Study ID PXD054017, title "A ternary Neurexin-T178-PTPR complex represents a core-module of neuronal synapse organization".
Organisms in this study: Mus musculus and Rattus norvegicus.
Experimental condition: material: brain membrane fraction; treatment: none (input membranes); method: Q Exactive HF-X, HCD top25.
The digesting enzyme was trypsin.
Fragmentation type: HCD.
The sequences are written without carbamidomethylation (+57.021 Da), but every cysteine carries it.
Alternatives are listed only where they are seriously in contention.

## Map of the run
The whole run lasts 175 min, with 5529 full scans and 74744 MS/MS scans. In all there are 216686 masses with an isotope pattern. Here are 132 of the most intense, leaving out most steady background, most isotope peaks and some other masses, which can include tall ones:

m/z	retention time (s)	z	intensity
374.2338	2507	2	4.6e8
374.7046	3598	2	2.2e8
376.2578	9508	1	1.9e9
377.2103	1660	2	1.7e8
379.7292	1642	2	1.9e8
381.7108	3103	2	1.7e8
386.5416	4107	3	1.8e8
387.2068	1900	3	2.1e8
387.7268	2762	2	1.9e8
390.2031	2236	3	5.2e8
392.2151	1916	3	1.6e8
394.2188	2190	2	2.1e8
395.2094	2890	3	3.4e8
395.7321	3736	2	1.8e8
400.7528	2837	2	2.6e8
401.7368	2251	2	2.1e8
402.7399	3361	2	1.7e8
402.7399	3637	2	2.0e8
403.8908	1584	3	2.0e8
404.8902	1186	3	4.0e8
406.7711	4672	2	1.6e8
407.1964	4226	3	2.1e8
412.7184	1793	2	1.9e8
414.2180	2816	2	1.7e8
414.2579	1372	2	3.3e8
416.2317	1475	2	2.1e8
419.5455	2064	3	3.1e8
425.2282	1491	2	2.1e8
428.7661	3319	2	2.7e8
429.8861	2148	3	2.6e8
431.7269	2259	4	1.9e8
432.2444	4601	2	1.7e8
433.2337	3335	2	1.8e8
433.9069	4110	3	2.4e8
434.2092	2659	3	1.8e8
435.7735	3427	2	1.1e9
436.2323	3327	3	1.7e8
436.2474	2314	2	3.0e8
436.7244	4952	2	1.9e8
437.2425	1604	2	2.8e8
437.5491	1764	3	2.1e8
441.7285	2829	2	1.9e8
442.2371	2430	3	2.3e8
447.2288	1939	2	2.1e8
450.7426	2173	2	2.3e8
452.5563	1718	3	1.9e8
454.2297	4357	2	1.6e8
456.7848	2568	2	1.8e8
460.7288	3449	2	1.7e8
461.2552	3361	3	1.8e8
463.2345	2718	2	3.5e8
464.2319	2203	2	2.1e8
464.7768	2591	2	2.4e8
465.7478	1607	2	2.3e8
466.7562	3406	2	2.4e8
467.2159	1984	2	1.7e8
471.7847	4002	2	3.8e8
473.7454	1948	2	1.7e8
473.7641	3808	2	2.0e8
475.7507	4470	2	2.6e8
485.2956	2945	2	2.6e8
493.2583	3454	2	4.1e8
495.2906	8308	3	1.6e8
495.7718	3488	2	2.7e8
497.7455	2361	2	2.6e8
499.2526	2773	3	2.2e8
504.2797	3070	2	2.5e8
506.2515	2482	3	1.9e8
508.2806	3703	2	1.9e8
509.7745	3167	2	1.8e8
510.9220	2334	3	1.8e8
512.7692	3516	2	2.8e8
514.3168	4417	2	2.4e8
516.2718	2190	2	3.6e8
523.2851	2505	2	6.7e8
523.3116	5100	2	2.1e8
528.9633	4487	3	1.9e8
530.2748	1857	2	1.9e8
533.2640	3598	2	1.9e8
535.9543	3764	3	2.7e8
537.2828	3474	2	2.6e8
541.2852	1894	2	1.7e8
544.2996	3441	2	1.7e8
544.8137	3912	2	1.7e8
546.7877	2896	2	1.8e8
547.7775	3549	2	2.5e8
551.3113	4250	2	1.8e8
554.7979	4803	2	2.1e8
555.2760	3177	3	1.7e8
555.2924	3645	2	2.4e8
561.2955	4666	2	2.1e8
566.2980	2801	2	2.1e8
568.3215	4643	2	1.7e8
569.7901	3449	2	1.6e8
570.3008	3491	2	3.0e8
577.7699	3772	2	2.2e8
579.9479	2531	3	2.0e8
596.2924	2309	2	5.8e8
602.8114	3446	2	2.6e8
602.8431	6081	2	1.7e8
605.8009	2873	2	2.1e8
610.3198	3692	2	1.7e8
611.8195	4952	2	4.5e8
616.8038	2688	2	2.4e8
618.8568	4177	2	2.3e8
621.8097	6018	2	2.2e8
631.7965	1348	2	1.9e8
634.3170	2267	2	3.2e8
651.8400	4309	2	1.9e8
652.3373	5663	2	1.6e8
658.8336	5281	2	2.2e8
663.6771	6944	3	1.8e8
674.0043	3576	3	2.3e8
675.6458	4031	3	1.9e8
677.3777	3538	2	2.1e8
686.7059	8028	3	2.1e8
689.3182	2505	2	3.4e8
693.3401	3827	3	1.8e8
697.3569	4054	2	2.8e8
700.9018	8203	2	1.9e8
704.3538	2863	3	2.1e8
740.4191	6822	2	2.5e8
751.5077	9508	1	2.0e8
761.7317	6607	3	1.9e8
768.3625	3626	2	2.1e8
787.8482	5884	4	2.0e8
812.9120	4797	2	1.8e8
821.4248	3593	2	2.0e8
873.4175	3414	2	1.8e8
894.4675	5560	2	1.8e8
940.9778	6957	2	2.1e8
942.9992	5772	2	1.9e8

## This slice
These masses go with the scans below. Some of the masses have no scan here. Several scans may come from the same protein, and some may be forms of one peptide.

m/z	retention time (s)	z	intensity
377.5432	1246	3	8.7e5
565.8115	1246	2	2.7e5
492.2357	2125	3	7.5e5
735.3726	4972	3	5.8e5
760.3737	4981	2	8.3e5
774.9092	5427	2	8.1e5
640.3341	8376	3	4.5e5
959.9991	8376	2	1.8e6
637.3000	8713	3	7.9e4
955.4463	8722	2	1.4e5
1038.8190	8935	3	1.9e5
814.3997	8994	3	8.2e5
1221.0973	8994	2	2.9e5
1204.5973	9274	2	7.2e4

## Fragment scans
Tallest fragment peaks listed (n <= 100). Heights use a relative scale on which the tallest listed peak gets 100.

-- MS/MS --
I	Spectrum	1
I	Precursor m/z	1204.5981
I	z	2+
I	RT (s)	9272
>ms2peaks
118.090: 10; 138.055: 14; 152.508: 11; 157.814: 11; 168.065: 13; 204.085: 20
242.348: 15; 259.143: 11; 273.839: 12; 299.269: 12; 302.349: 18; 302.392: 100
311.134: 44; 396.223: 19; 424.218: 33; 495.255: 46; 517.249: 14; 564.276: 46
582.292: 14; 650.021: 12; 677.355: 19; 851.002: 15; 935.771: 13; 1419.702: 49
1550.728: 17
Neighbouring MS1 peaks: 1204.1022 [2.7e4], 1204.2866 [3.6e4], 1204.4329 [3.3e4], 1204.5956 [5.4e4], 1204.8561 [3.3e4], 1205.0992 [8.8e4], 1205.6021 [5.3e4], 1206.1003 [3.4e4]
Fragment annotation:
517.249 → y4
311.134 → b3
424.218 → b4
495.255 → b5
582.292 → b6
1419.702 → b13
1550.728 → b14
564.276 → b6-H2O
677.355 → b7-H2O
396.223 → a4
Candidate peptides:
- (-17.03)-QAQIASLYMPLYGMLLDNMPR: high, 90%

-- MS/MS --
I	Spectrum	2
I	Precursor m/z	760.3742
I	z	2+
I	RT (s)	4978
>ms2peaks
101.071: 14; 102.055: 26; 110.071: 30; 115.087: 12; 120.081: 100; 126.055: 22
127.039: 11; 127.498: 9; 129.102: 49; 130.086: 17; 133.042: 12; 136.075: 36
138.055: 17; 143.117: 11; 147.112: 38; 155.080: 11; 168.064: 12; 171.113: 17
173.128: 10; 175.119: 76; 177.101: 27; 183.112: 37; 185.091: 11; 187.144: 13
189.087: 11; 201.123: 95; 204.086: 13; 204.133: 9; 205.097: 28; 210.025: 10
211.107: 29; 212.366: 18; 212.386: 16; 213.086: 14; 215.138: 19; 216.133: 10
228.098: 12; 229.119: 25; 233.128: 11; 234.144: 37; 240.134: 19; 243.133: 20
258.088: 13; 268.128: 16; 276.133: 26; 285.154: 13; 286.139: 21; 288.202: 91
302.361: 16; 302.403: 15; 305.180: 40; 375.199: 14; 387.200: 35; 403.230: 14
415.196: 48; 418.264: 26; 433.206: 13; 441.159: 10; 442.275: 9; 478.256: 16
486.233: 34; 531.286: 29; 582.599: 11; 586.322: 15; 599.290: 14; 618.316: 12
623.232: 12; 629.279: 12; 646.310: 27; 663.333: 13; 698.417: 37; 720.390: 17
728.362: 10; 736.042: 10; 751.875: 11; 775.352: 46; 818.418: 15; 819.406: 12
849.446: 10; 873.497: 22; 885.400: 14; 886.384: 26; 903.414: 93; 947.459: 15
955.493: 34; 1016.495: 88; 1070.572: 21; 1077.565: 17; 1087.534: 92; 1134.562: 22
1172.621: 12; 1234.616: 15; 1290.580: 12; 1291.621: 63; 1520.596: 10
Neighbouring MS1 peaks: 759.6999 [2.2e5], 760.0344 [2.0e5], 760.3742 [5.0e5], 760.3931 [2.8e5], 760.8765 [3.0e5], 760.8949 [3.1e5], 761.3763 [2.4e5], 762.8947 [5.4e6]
Fragment annotation:
175.119 → y1
288.202 → y2
403.230 → y3
531.286 → y4
646.310 → y5
775.352 → y6
903.414 → y7
1016.495 → y8
1087.534 → y9
1234.616 → y10
1291.621 → y11
229.119 → b2
286.139 → b3
433.206 → b4
629.279 → y5-NH3
885.400 → y7-H2O
886.384 → y7-NH3
211.107 → b2-H2O
268.128 → b3-H2O
415.196 → b4-H2O
486.233 → b5-H2O
728.362 → b7-NH3
102.055 → a1
201.123 → a2
177.101 → internal GF-CO
205.097 → internal GF
276.133 → internal GFA
375.199 → internal VGFA
101.071 → Q immonium
120.081 → F immonium
Candidate peptides:
- EVGFALQEDQDIR: very high, 99%

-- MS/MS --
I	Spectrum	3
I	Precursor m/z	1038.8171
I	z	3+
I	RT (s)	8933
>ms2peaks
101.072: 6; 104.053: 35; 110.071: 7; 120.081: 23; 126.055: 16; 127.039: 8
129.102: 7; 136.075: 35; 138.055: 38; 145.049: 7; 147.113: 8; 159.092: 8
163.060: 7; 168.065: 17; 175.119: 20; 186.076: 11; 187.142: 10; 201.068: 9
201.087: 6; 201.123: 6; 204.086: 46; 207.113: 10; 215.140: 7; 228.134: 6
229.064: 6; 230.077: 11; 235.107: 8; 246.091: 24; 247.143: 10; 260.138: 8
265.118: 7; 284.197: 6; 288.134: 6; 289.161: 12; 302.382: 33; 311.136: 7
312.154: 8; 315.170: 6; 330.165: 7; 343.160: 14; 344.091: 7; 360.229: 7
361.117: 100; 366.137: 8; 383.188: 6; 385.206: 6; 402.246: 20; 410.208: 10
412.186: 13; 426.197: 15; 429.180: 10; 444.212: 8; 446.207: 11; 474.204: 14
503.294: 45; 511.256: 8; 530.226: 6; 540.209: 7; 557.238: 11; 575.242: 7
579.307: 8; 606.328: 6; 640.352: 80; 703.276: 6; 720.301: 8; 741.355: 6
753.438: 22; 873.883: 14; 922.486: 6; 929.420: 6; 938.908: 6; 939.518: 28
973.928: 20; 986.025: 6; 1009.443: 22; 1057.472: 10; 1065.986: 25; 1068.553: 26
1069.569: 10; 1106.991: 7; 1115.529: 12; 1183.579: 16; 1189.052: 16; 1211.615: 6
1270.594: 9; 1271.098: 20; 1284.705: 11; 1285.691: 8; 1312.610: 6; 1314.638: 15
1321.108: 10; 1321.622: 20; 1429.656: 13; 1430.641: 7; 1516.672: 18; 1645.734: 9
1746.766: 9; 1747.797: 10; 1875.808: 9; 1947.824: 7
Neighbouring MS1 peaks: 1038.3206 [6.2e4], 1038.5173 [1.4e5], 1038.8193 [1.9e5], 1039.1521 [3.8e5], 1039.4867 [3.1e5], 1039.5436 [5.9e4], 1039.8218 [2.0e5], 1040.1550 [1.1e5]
Fragment annotation:
175.119 → y1
289.161 → y2
402.246 → y3
503.294 → y4
640.352 → y5
753.438 → y6
939.518 → y7
1068.553 → y8
1183.579 → y9
1314.638 → y10
1429.656 → y11
1516.672 → y12
1645.734 → y13
1746.766 → y14
873.883 → y14^2
1875.808 → y15
973.928 → y16^2
1009.443 → y17^2
1065.986 → y18^2
1115.529 → y19^2
1189.052 → y20^2
1270.594 → y21^2
1321.108 → y22^2
246.091 → b2
361.117 → b3
474.204 → b4
575.242 → b5
922.486 → y7-NH3
929.420 → y15-H2O^2
1057.472 → y18-NH3^2
1106.991 → y19-NH3^2
1312.610 → y22-NH3^2
229.064 → b2-NH3
344.091 → b3-NH3
557.238 → b5-H2O
720.301 → b6-H2O
446.207 → a4
187.142 → internal LT-CO
201.087 → internal AE
215.140 → internal LT
228.134 → internal LN
230.077 → internal ND
247.143 → internal FV
265.118 → internal TY
284.197 → internal VLA
311.136 → internal YF
312.154 → internal DLT-H2O
330.165 → internal DLT
343.160 → internal NDL
360.229 → internal FVL
385.206 → internal LAAE
410.208 → internal YFV
412.186 → internal TYF
444.212 → internal NDLT
511.256 → internal TYFV
104.053 → M immonium
110.071 → H immonium
120.081 → F immonium
136.075 → Y immonium
159.092 → W immonium
1069.569 → y8+i
1271.098 → y21^2+i
1321.622 → y22^2+i
1430.641 → y11+i
1747.797 → y14+i
Candidate peptides:
- MNDLTYFVLAAETESDMDEWIHTLNR: high, 90%

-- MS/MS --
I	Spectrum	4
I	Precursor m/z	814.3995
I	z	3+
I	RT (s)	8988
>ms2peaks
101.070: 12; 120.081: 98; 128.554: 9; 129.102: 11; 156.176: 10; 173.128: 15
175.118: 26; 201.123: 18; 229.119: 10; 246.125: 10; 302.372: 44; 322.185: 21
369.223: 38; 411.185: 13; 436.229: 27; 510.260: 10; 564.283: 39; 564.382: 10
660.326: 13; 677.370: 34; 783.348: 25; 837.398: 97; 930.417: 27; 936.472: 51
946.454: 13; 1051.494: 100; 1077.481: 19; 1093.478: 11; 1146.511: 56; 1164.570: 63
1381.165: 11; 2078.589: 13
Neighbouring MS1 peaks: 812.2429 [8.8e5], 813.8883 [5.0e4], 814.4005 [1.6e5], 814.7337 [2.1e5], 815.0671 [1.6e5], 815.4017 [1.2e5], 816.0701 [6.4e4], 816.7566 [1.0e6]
Fragment annotation:
175.118 → y1
322.185 → y2
436.229 → y3
564.283 → y4
677.370 → y5
837.398 → y6
936.472 → y7
1051.494 → y8
1164.570 → y9
783.348 → b8
930.417 → b9
1077.481 → b10
1146.511 → b11-H2O
173.128 → internal SI-CO
201.123 → internal SI
229.119 → internal EV
411.185 → internal PSPE
510.260 → internal PSPEV
101.070 → Q immonium
120.081 → F immonium
Candidate peptides:
- APSPEVSDFFSILDVCLQNFR: very high, 99%

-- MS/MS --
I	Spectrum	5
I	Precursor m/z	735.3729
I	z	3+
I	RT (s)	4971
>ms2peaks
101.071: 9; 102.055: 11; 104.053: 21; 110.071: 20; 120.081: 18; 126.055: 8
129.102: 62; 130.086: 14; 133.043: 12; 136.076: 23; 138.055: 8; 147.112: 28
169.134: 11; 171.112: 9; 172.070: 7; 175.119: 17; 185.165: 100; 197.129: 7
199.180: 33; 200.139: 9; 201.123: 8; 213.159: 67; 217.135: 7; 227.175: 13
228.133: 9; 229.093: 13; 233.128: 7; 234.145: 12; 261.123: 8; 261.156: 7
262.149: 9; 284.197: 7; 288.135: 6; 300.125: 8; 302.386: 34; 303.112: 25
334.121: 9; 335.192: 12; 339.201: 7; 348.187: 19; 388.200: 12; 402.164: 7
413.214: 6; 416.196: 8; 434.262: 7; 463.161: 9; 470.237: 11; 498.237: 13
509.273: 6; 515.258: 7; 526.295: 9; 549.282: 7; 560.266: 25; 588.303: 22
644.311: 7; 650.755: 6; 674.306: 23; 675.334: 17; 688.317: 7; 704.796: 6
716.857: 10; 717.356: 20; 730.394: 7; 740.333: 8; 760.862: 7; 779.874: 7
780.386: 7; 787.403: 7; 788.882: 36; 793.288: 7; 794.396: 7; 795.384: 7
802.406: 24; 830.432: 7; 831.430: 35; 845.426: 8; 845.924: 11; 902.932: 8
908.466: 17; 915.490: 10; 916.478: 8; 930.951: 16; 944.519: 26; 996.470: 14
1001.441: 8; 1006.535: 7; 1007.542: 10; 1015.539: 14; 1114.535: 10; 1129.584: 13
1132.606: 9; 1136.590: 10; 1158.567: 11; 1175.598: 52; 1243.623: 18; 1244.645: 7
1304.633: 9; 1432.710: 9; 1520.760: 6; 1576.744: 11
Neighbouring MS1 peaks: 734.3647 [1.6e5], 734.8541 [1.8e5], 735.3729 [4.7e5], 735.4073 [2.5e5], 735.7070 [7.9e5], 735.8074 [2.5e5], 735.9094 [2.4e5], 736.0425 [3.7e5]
Fragment annotation:
147.112 → y1
261.156 → y2
348.187 → y3
560.266 → y5
674.306 → y6
802.406 → y7
915.490 → y8
1175.598 → y10
588.303 → y10^2
1304.633 → y11
1432.710 → y13
716.857 → y13^2
1576.744 → y15
788.882 → y15^2
845.426 → y16^2
930.951 → y18^2
996.470 → y19^2
213.159 → b2
515.258 → b5
129.102 → y1-H2O
130.086 → y1-NH3
1158.567 → y10-NH3
644.311 → y11-NH3^2
779.874 → y15-H2O^2
498.237 → b5-NH3
185.165 → a2
171.112 → internal IG
172.070 → internal GN
200.139 → internal NI-CO
228.133 → internal NI
233.128 → internal PY-CO
261.123 → internal PY
303.112 → internal MGN
416.196 → internal LMGN
102.055 → E immonium
104.053 → M immonium
136.076 → Y immonium
780.386 → y15-H2O^2+i
845.924 → y16^2+i
916.478 → y8+i
Candidate peptides:
- VLMGNIGSGAEPYIKNPDSNK: very high, 99%

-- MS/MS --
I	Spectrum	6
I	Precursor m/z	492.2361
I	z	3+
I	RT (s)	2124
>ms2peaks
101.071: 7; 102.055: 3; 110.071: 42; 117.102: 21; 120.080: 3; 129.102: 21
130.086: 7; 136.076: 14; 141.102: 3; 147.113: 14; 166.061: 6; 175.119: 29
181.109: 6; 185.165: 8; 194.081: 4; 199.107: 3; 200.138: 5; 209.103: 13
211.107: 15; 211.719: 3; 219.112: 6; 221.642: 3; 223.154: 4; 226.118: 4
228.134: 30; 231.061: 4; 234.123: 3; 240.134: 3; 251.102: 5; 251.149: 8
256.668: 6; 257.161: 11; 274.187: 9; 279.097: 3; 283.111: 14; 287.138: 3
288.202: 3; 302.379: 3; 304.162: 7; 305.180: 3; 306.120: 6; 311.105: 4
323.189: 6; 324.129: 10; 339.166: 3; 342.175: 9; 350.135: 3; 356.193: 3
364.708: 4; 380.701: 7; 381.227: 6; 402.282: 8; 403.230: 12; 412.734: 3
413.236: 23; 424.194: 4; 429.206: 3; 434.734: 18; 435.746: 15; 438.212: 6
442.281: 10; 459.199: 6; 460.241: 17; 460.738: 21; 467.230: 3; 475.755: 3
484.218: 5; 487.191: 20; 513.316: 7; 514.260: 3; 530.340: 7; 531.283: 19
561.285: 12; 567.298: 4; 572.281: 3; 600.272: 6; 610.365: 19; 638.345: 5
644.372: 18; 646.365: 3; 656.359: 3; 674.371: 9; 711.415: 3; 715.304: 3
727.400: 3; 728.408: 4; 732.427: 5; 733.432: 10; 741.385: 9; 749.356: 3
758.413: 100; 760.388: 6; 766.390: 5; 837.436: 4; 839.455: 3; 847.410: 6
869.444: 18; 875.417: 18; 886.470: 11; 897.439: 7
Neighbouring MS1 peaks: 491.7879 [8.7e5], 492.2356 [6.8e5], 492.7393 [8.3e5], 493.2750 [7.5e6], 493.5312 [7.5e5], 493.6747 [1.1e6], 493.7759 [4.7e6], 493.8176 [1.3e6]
Fragment annotation:
175.119 → y1
274.187 → y2
402.282 → y3
530.340 → y4
323.189 → y5^2
760.388 → y6
380.701 → y6^2
875.417 → y7
438.212 → y7^2
209.103 → b2
324.129 → b3
487.191 → b4
600.272 → b5
715.304 → b6
257.161 → y2-NH3
513.316 → y4-NH3
429.206 → y7-H2O^2
306.120 → b3-H2O
181.109 → a2
459.199 → a4
572.281 → a5
350.135 → internal ADY
101.071 → Q immonium
110.071 → H immonium
136.076 → Y immonium
Candidate peptides:
- HADYLDDDQKVR: very high, 99%

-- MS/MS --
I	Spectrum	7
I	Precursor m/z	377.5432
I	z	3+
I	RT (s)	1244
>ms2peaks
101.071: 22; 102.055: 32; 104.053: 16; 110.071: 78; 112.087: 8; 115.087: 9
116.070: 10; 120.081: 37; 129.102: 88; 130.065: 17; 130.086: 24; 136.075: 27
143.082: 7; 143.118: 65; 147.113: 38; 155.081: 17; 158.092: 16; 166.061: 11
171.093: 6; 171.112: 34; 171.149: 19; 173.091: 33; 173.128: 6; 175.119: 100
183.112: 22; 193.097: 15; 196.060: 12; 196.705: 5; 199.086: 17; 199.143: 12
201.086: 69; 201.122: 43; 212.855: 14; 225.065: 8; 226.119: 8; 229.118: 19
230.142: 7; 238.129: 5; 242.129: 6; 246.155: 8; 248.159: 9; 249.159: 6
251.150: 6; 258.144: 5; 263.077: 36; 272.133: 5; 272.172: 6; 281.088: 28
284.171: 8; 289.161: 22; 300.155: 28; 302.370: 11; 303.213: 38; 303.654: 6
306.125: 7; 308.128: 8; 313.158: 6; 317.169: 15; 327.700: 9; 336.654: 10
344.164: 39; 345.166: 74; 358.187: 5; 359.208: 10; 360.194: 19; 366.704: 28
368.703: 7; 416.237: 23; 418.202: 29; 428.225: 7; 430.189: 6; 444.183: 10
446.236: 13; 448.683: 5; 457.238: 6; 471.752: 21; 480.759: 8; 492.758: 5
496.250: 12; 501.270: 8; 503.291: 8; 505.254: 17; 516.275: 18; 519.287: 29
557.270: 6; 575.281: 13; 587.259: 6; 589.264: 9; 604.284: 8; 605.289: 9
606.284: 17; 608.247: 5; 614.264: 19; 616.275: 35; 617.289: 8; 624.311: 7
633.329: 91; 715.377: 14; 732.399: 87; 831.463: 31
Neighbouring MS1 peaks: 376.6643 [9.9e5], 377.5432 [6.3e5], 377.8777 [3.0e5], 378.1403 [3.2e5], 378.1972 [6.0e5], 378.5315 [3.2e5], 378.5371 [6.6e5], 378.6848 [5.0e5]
Fragment annotation:
175.119 → y1
303.213 → y2
519.287 → y4
633.329 → y5
317.169 → y5^2
732.399 → y6
366.704 → y6^2
831.463 → y7
416.237 → y7^2
480.759 → y8^2
516.275 → y9^2
171.112 → b2
300.155 → b3
158.092 → y1-NH3
501.270 → y4-H2O
715.377 → y6-NH3
358.187 → y6-NH3^2
471.752 → y8-H2O^2
143.118 → a2
430.189 → internal VNSE
102.055 → E immonium
112.087 → R-NH3 immonium
Candidate peptides:
- VAEVVNSEKR: very high, 99%

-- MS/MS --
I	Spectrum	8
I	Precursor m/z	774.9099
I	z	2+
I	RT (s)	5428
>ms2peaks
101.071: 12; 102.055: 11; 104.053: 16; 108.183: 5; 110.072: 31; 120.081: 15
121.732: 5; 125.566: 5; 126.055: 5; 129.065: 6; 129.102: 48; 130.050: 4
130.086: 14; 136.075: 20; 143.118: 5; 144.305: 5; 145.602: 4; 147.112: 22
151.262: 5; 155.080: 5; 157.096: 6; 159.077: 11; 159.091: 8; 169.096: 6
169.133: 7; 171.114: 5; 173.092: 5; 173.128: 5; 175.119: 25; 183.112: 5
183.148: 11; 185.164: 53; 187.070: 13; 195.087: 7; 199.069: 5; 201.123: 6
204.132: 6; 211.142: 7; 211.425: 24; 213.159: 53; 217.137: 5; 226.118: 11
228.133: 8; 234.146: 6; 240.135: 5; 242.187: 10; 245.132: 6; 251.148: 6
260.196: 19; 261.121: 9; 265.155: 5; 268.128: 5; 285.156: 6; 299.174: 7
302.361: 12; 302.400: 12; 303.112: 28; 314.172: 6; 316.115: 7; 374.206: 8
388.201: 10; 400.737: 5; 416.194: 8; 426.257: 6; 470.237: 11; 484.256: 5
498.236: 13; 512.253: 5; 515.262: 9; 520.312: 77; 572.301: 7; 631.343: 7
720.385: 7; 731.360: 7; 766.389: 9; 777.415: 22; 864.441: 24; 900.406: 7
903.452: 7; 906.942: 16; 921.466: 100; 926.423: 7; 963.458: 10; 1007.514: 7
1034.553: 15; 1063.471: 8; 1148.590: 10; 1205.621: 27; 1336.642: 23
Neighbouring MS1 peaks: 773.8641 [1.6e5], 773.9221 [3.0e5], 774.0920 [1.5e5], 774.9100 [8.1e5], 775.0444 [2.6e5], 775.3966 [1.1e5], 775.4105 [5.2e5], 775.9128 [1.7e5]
Compared with scan 5, the neutral mass is about 655.29 Da lighter. The peaks in common include that scan's b2, b5 and y1. Shifted by that mass: scan 5's y8 to 260.196 (y2 here), y10 to 520.312 (y4 here), y13 to 777.415 (y7 here), y15 to 921.466 (y9 here).
Fragment annotation:
147.112 → y1
260.196 → y2
520.312 → y4
720.385 → y6
777.415 → y7
864.441 → y8
921.466 → y9
1034.553 → y10
1148.590 → y11
1205.621 → y12
1336.642 → y13
213.159 → b2
515.262 → b5
129.102 → y1-H2O
130.086 → y1-NH3
242.187 → y2-H2O
631.343 → y5-H2O
903.452 → y9-H2O
498.236 → b5-NH3
185.164 → a2
766.389 → prec-NH3^2
101.071 → internal GA-CO
129.065 → internal GA
143.118 → internal IG-CO
171.114 → internal IG
217.137 → internal LM-CO
228.133 → internal NI
245.132 → internal LM
261.121 → internal PY
285.156 → internal GNI
303.112 → internal MGN
374.206 → internal PYI
416.194 → internal LMGN
102.055 → E immonium
104.053 → M immonium
136.075 → Y immonium
Candidate peptides:
- VLMGNIGSGAEPYIK: very high, 99%

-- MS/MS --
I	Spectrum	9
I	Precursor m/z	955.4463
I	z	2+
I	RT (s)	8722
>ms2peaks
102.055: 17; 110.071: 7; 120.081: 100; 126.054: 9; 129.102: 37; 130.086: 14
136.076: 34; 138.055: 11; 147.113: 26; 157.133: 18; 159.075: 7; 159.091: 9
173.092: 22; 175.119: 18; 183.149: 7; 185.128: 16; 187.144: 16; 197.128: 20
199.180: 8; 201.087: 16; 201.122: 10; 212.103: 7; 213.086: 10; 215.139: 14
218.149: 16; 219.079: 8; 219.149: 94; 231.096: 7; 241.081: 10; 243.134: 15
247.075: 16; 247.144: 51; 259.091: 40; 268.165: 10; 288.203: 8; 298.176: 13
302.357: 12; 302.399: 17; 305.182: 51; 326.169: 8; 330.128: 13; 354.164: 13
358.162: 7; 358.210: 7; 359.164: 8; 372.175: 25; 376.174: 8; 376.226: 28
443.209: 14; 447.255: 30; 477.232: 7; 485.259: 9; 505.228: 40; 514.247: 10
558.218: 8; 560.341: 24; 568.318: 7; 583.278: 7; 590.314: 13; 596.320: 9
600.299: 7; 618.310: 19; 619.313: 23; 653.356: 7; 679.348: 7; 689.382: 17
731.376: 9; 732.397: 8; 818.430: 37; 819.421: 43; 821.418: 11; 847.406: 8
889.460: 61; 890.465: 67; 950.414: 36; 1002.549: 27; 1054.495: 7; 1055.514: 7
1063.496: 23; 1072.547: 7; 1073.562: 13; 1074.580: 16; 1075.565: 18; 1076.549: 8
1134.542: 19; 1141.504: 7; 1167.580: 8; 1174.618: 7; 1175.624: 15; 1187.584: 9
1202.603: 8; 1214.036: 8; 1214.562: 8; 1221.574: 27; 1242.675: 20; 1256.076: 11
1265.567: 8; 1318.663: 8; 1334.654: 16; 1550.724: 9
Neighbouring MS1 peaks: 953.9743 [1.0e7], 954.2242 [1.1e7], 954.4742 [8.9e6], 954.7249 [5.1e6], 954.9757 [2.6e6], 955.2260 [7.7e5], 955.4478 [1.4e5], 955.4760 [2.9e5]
Fragment annotation:
175.119 → y1
950.414 → y7
1063.496 → y8
1134.542 → y9
1221.574 → y10
1334.654 → y11
1550.724 → y13
247.075 → b2
558.218 → b5-H2O
219.079 → a2
102.055 → E immonium
Candidate peptides:
- DMLSELSAIMNEQLCR: high, 90%

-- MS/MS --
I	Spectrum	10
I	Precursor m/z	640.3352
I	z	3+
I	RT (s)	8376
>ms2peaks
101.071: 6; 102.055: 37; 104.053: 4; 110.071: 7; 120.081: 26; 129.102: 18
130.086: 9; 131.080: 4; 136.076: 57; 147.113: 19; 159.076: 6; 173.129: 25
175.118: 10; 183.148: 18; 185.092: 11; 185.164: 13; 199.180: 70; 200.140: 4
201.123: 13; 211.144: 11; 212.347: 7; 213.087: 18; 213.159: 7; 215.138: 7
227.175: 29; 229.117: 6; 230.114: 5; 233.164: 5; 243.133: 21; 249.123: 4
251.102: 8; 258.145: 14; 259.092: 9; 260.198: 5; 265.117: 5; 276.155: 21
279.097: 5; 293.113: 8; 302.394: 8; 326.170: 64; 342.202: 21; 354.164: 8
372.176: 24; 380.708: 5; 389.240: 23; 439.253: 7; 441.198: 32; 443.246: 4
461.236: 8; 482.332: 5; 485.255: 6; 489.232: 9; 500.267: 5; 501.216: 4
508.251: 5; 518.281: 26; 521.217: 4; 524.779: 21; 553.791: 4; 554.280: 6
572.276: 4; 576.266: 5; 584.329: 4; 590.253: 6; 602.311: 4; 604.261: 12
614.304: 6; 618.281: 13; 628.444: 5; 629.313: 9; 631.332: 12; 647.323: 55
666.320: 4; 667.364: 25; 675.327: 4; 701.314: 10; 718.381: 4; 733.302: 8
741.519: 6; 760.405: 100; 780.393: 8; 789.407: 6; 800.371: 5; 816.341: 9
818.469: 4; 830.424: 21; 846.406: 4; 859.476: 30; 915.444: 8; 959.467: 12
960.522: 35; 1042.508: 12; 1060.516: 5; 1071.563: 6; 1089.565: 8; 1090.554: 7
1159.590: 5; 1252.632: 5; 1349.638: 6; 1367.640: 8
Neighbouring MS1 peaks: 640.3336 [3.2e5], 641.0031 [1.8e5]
Fragment annotation:
147.113 → y1
276.155 → y2
389.240 → y3
518.281 → y4
647.323 → y5
760.405 → y6
380.708 → y6^2
859.476 → y7
960.522 → y8
1089.565 → y9
1252.632 → y10
789.407 → y13^2
227.175 → b2
342.202 → b3
439.253 → b4
667.364 → b6
830.424 → b7
959.467 → b8
1060.516 → b9
1159.590 → b10
129.102 → y1-H2O
130.086 → y1-NH3
258.145 → y2-H2O
500.267 → y4-H2O
629.313 → y5-H2O
1071.563 → y9-H2O
1349.638 → y11-H2O
675.327 → y11-H2O^2
780.393 → y13-H2O^2
1042.508 → b9-H2O
199.180 → a2
173.129 → internal TV-CO
183.148 → internal PL-CO
185.092 → internal DP-CO
185.164 → internal VI-CO
201.123 → internal TV
211.144 → internal PL
213.087 → internal DP
213.159 → internal VI
215.138 → internal IE-CO
229.117 → internal LD
243.133 → internal IE
251.102 → internal DY-CO
259.092 → internal EE
265.117 → internal YE-CO
279.097 → internal DY
293.113 → internal YE
326.170 → internal LDP
354.164 → internal IEE-H2O
372.176 → internal IEE
441.198 → internal DPLD
443.246 → internal ETVI
485.255 → internal IEEL
489.232 → internal PLDY
501.216 → internal EELE
521.217 → internal LDYE
618.281 → internal PLDYE
102.055 → E immonium
136.076 → Y immonium
1090.554 → y9+i
Candidate peptides:
- LLDPLDYETVIEELEK: very high, 99%

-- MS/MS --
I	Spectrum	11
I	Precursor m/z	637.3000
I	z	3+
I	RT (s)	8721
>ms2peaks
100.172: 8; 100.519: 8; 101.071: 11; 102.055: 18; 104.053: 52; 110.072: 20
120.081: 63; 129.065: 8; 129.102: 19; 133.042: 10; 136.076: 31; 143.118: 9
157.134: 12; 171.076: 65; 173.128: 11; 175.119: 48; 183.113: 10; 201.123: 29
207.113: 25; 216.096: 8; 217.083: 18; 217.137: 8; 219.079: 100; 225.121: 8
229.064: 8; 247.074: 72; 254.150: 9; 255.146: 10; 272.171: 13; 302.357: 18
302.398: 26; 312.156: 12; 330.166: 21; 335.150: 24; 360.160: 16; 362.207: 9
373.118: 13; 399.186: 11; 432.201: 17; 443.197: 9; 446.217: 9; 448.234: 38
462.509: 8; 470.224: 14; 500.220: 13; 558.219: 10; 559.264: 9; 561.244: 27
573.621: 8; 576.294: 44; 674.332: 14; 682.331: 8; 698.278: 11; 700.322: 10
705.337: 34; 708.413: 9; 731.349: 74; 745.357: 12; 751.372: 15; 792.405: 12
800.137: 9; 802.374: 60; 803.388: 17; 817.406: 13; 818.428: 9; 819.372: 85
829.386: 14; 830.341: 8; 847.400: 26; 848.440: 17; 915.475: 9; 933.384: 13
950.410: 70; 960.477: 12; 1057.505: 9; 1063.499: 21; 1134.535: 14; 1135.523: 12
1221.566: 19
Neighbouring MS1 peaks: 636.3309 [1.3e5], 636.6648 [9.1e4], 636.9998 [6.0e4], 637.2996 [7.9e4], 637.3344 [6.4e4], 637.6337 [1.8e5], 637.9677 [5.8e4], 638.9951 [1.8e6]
Same neutral mass as scan 9, at another charge and at about the same time. Shared peaks include scan 9's b2, y1, y7, y8, y9 and y10.
Fragment annotation:
175.119 → y1
335.150 → y2
448.234 → y3
576.294 → y4
705.337 → y5
819.372 → y6
950.410 → y7
1063.499 → y8
1134.535 → y9
1221.566 → y10
247.074 → b2
360.160 → b3
847.400 → b8
960.477 → b9
559.264 → y4-NH3
933.384 → y7-NH3
229.064 → b2-H2O
558.219 → b5-H2O
829.386 → b8-H2O
219.079 → a2
173.128 → internal LS-CO
183.113 → internal LS-H2O
201.123 → internal LS
217.083 → internal SE
312.156 → internal LSE-H2O
330.166 → internal LSE
101.071 → Q immonium
102.055 → E immonium
104.053 → M immonium
133.042 → C(cam) immonium
1135.523 → y9+i
Candidate peptides:
- DMLSELSAIMNEQLCR: very high, 99%

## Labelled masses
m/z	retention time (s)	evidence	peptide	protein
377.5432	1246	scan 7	VAEVVNSEKR	Dock10
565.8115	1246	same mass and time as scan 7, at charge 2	VAEVVNSEKR	Dock10
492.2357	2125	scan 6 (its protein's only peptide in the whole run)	HADYLDDDQKVR	Myo5a (rests on one peptide)
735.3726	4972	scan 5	VLMGNIGSGAEPYIKNPDSNK	Dock10
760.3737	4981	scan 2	EVGFALQEDQDIR	Dock10
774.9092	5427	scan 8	VLMGNIGSGAEPYIK	Dock10
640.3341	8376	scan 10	LLDPLDYETVIEELEK	Dock10
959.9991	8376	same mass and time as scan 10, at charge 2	LLDPLDYETVIEELEK	Dock10
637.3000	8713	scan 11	DMLSELSAIMNEQLCR	a variant or close relative of Dock10
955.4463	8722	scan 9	DMLSELSAIMNEQLCR	a variant or close relative of Dock10
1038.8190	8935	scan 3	MNDLTYFVLAAETESDMDEWIHTLNR	Dock10
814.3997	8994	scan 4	APSPEVSDFFSILDVCLQNFR	Dock10
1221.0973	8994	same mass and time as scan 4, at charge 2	APSPEVSDFFSILDVCLQNFR	Dock10
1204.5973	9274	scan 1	(-17.03)-QAQIASLYMPLYGMLLDNMPR	Dock10

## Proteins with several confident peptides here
- Scans 1, 2, 3, 4, 5, 7, 8, 9, 10 and 11: 9 peptides of Dedicator of cytokinesis protein 10 (Dock10, Q8BZN6) or of its close relatives.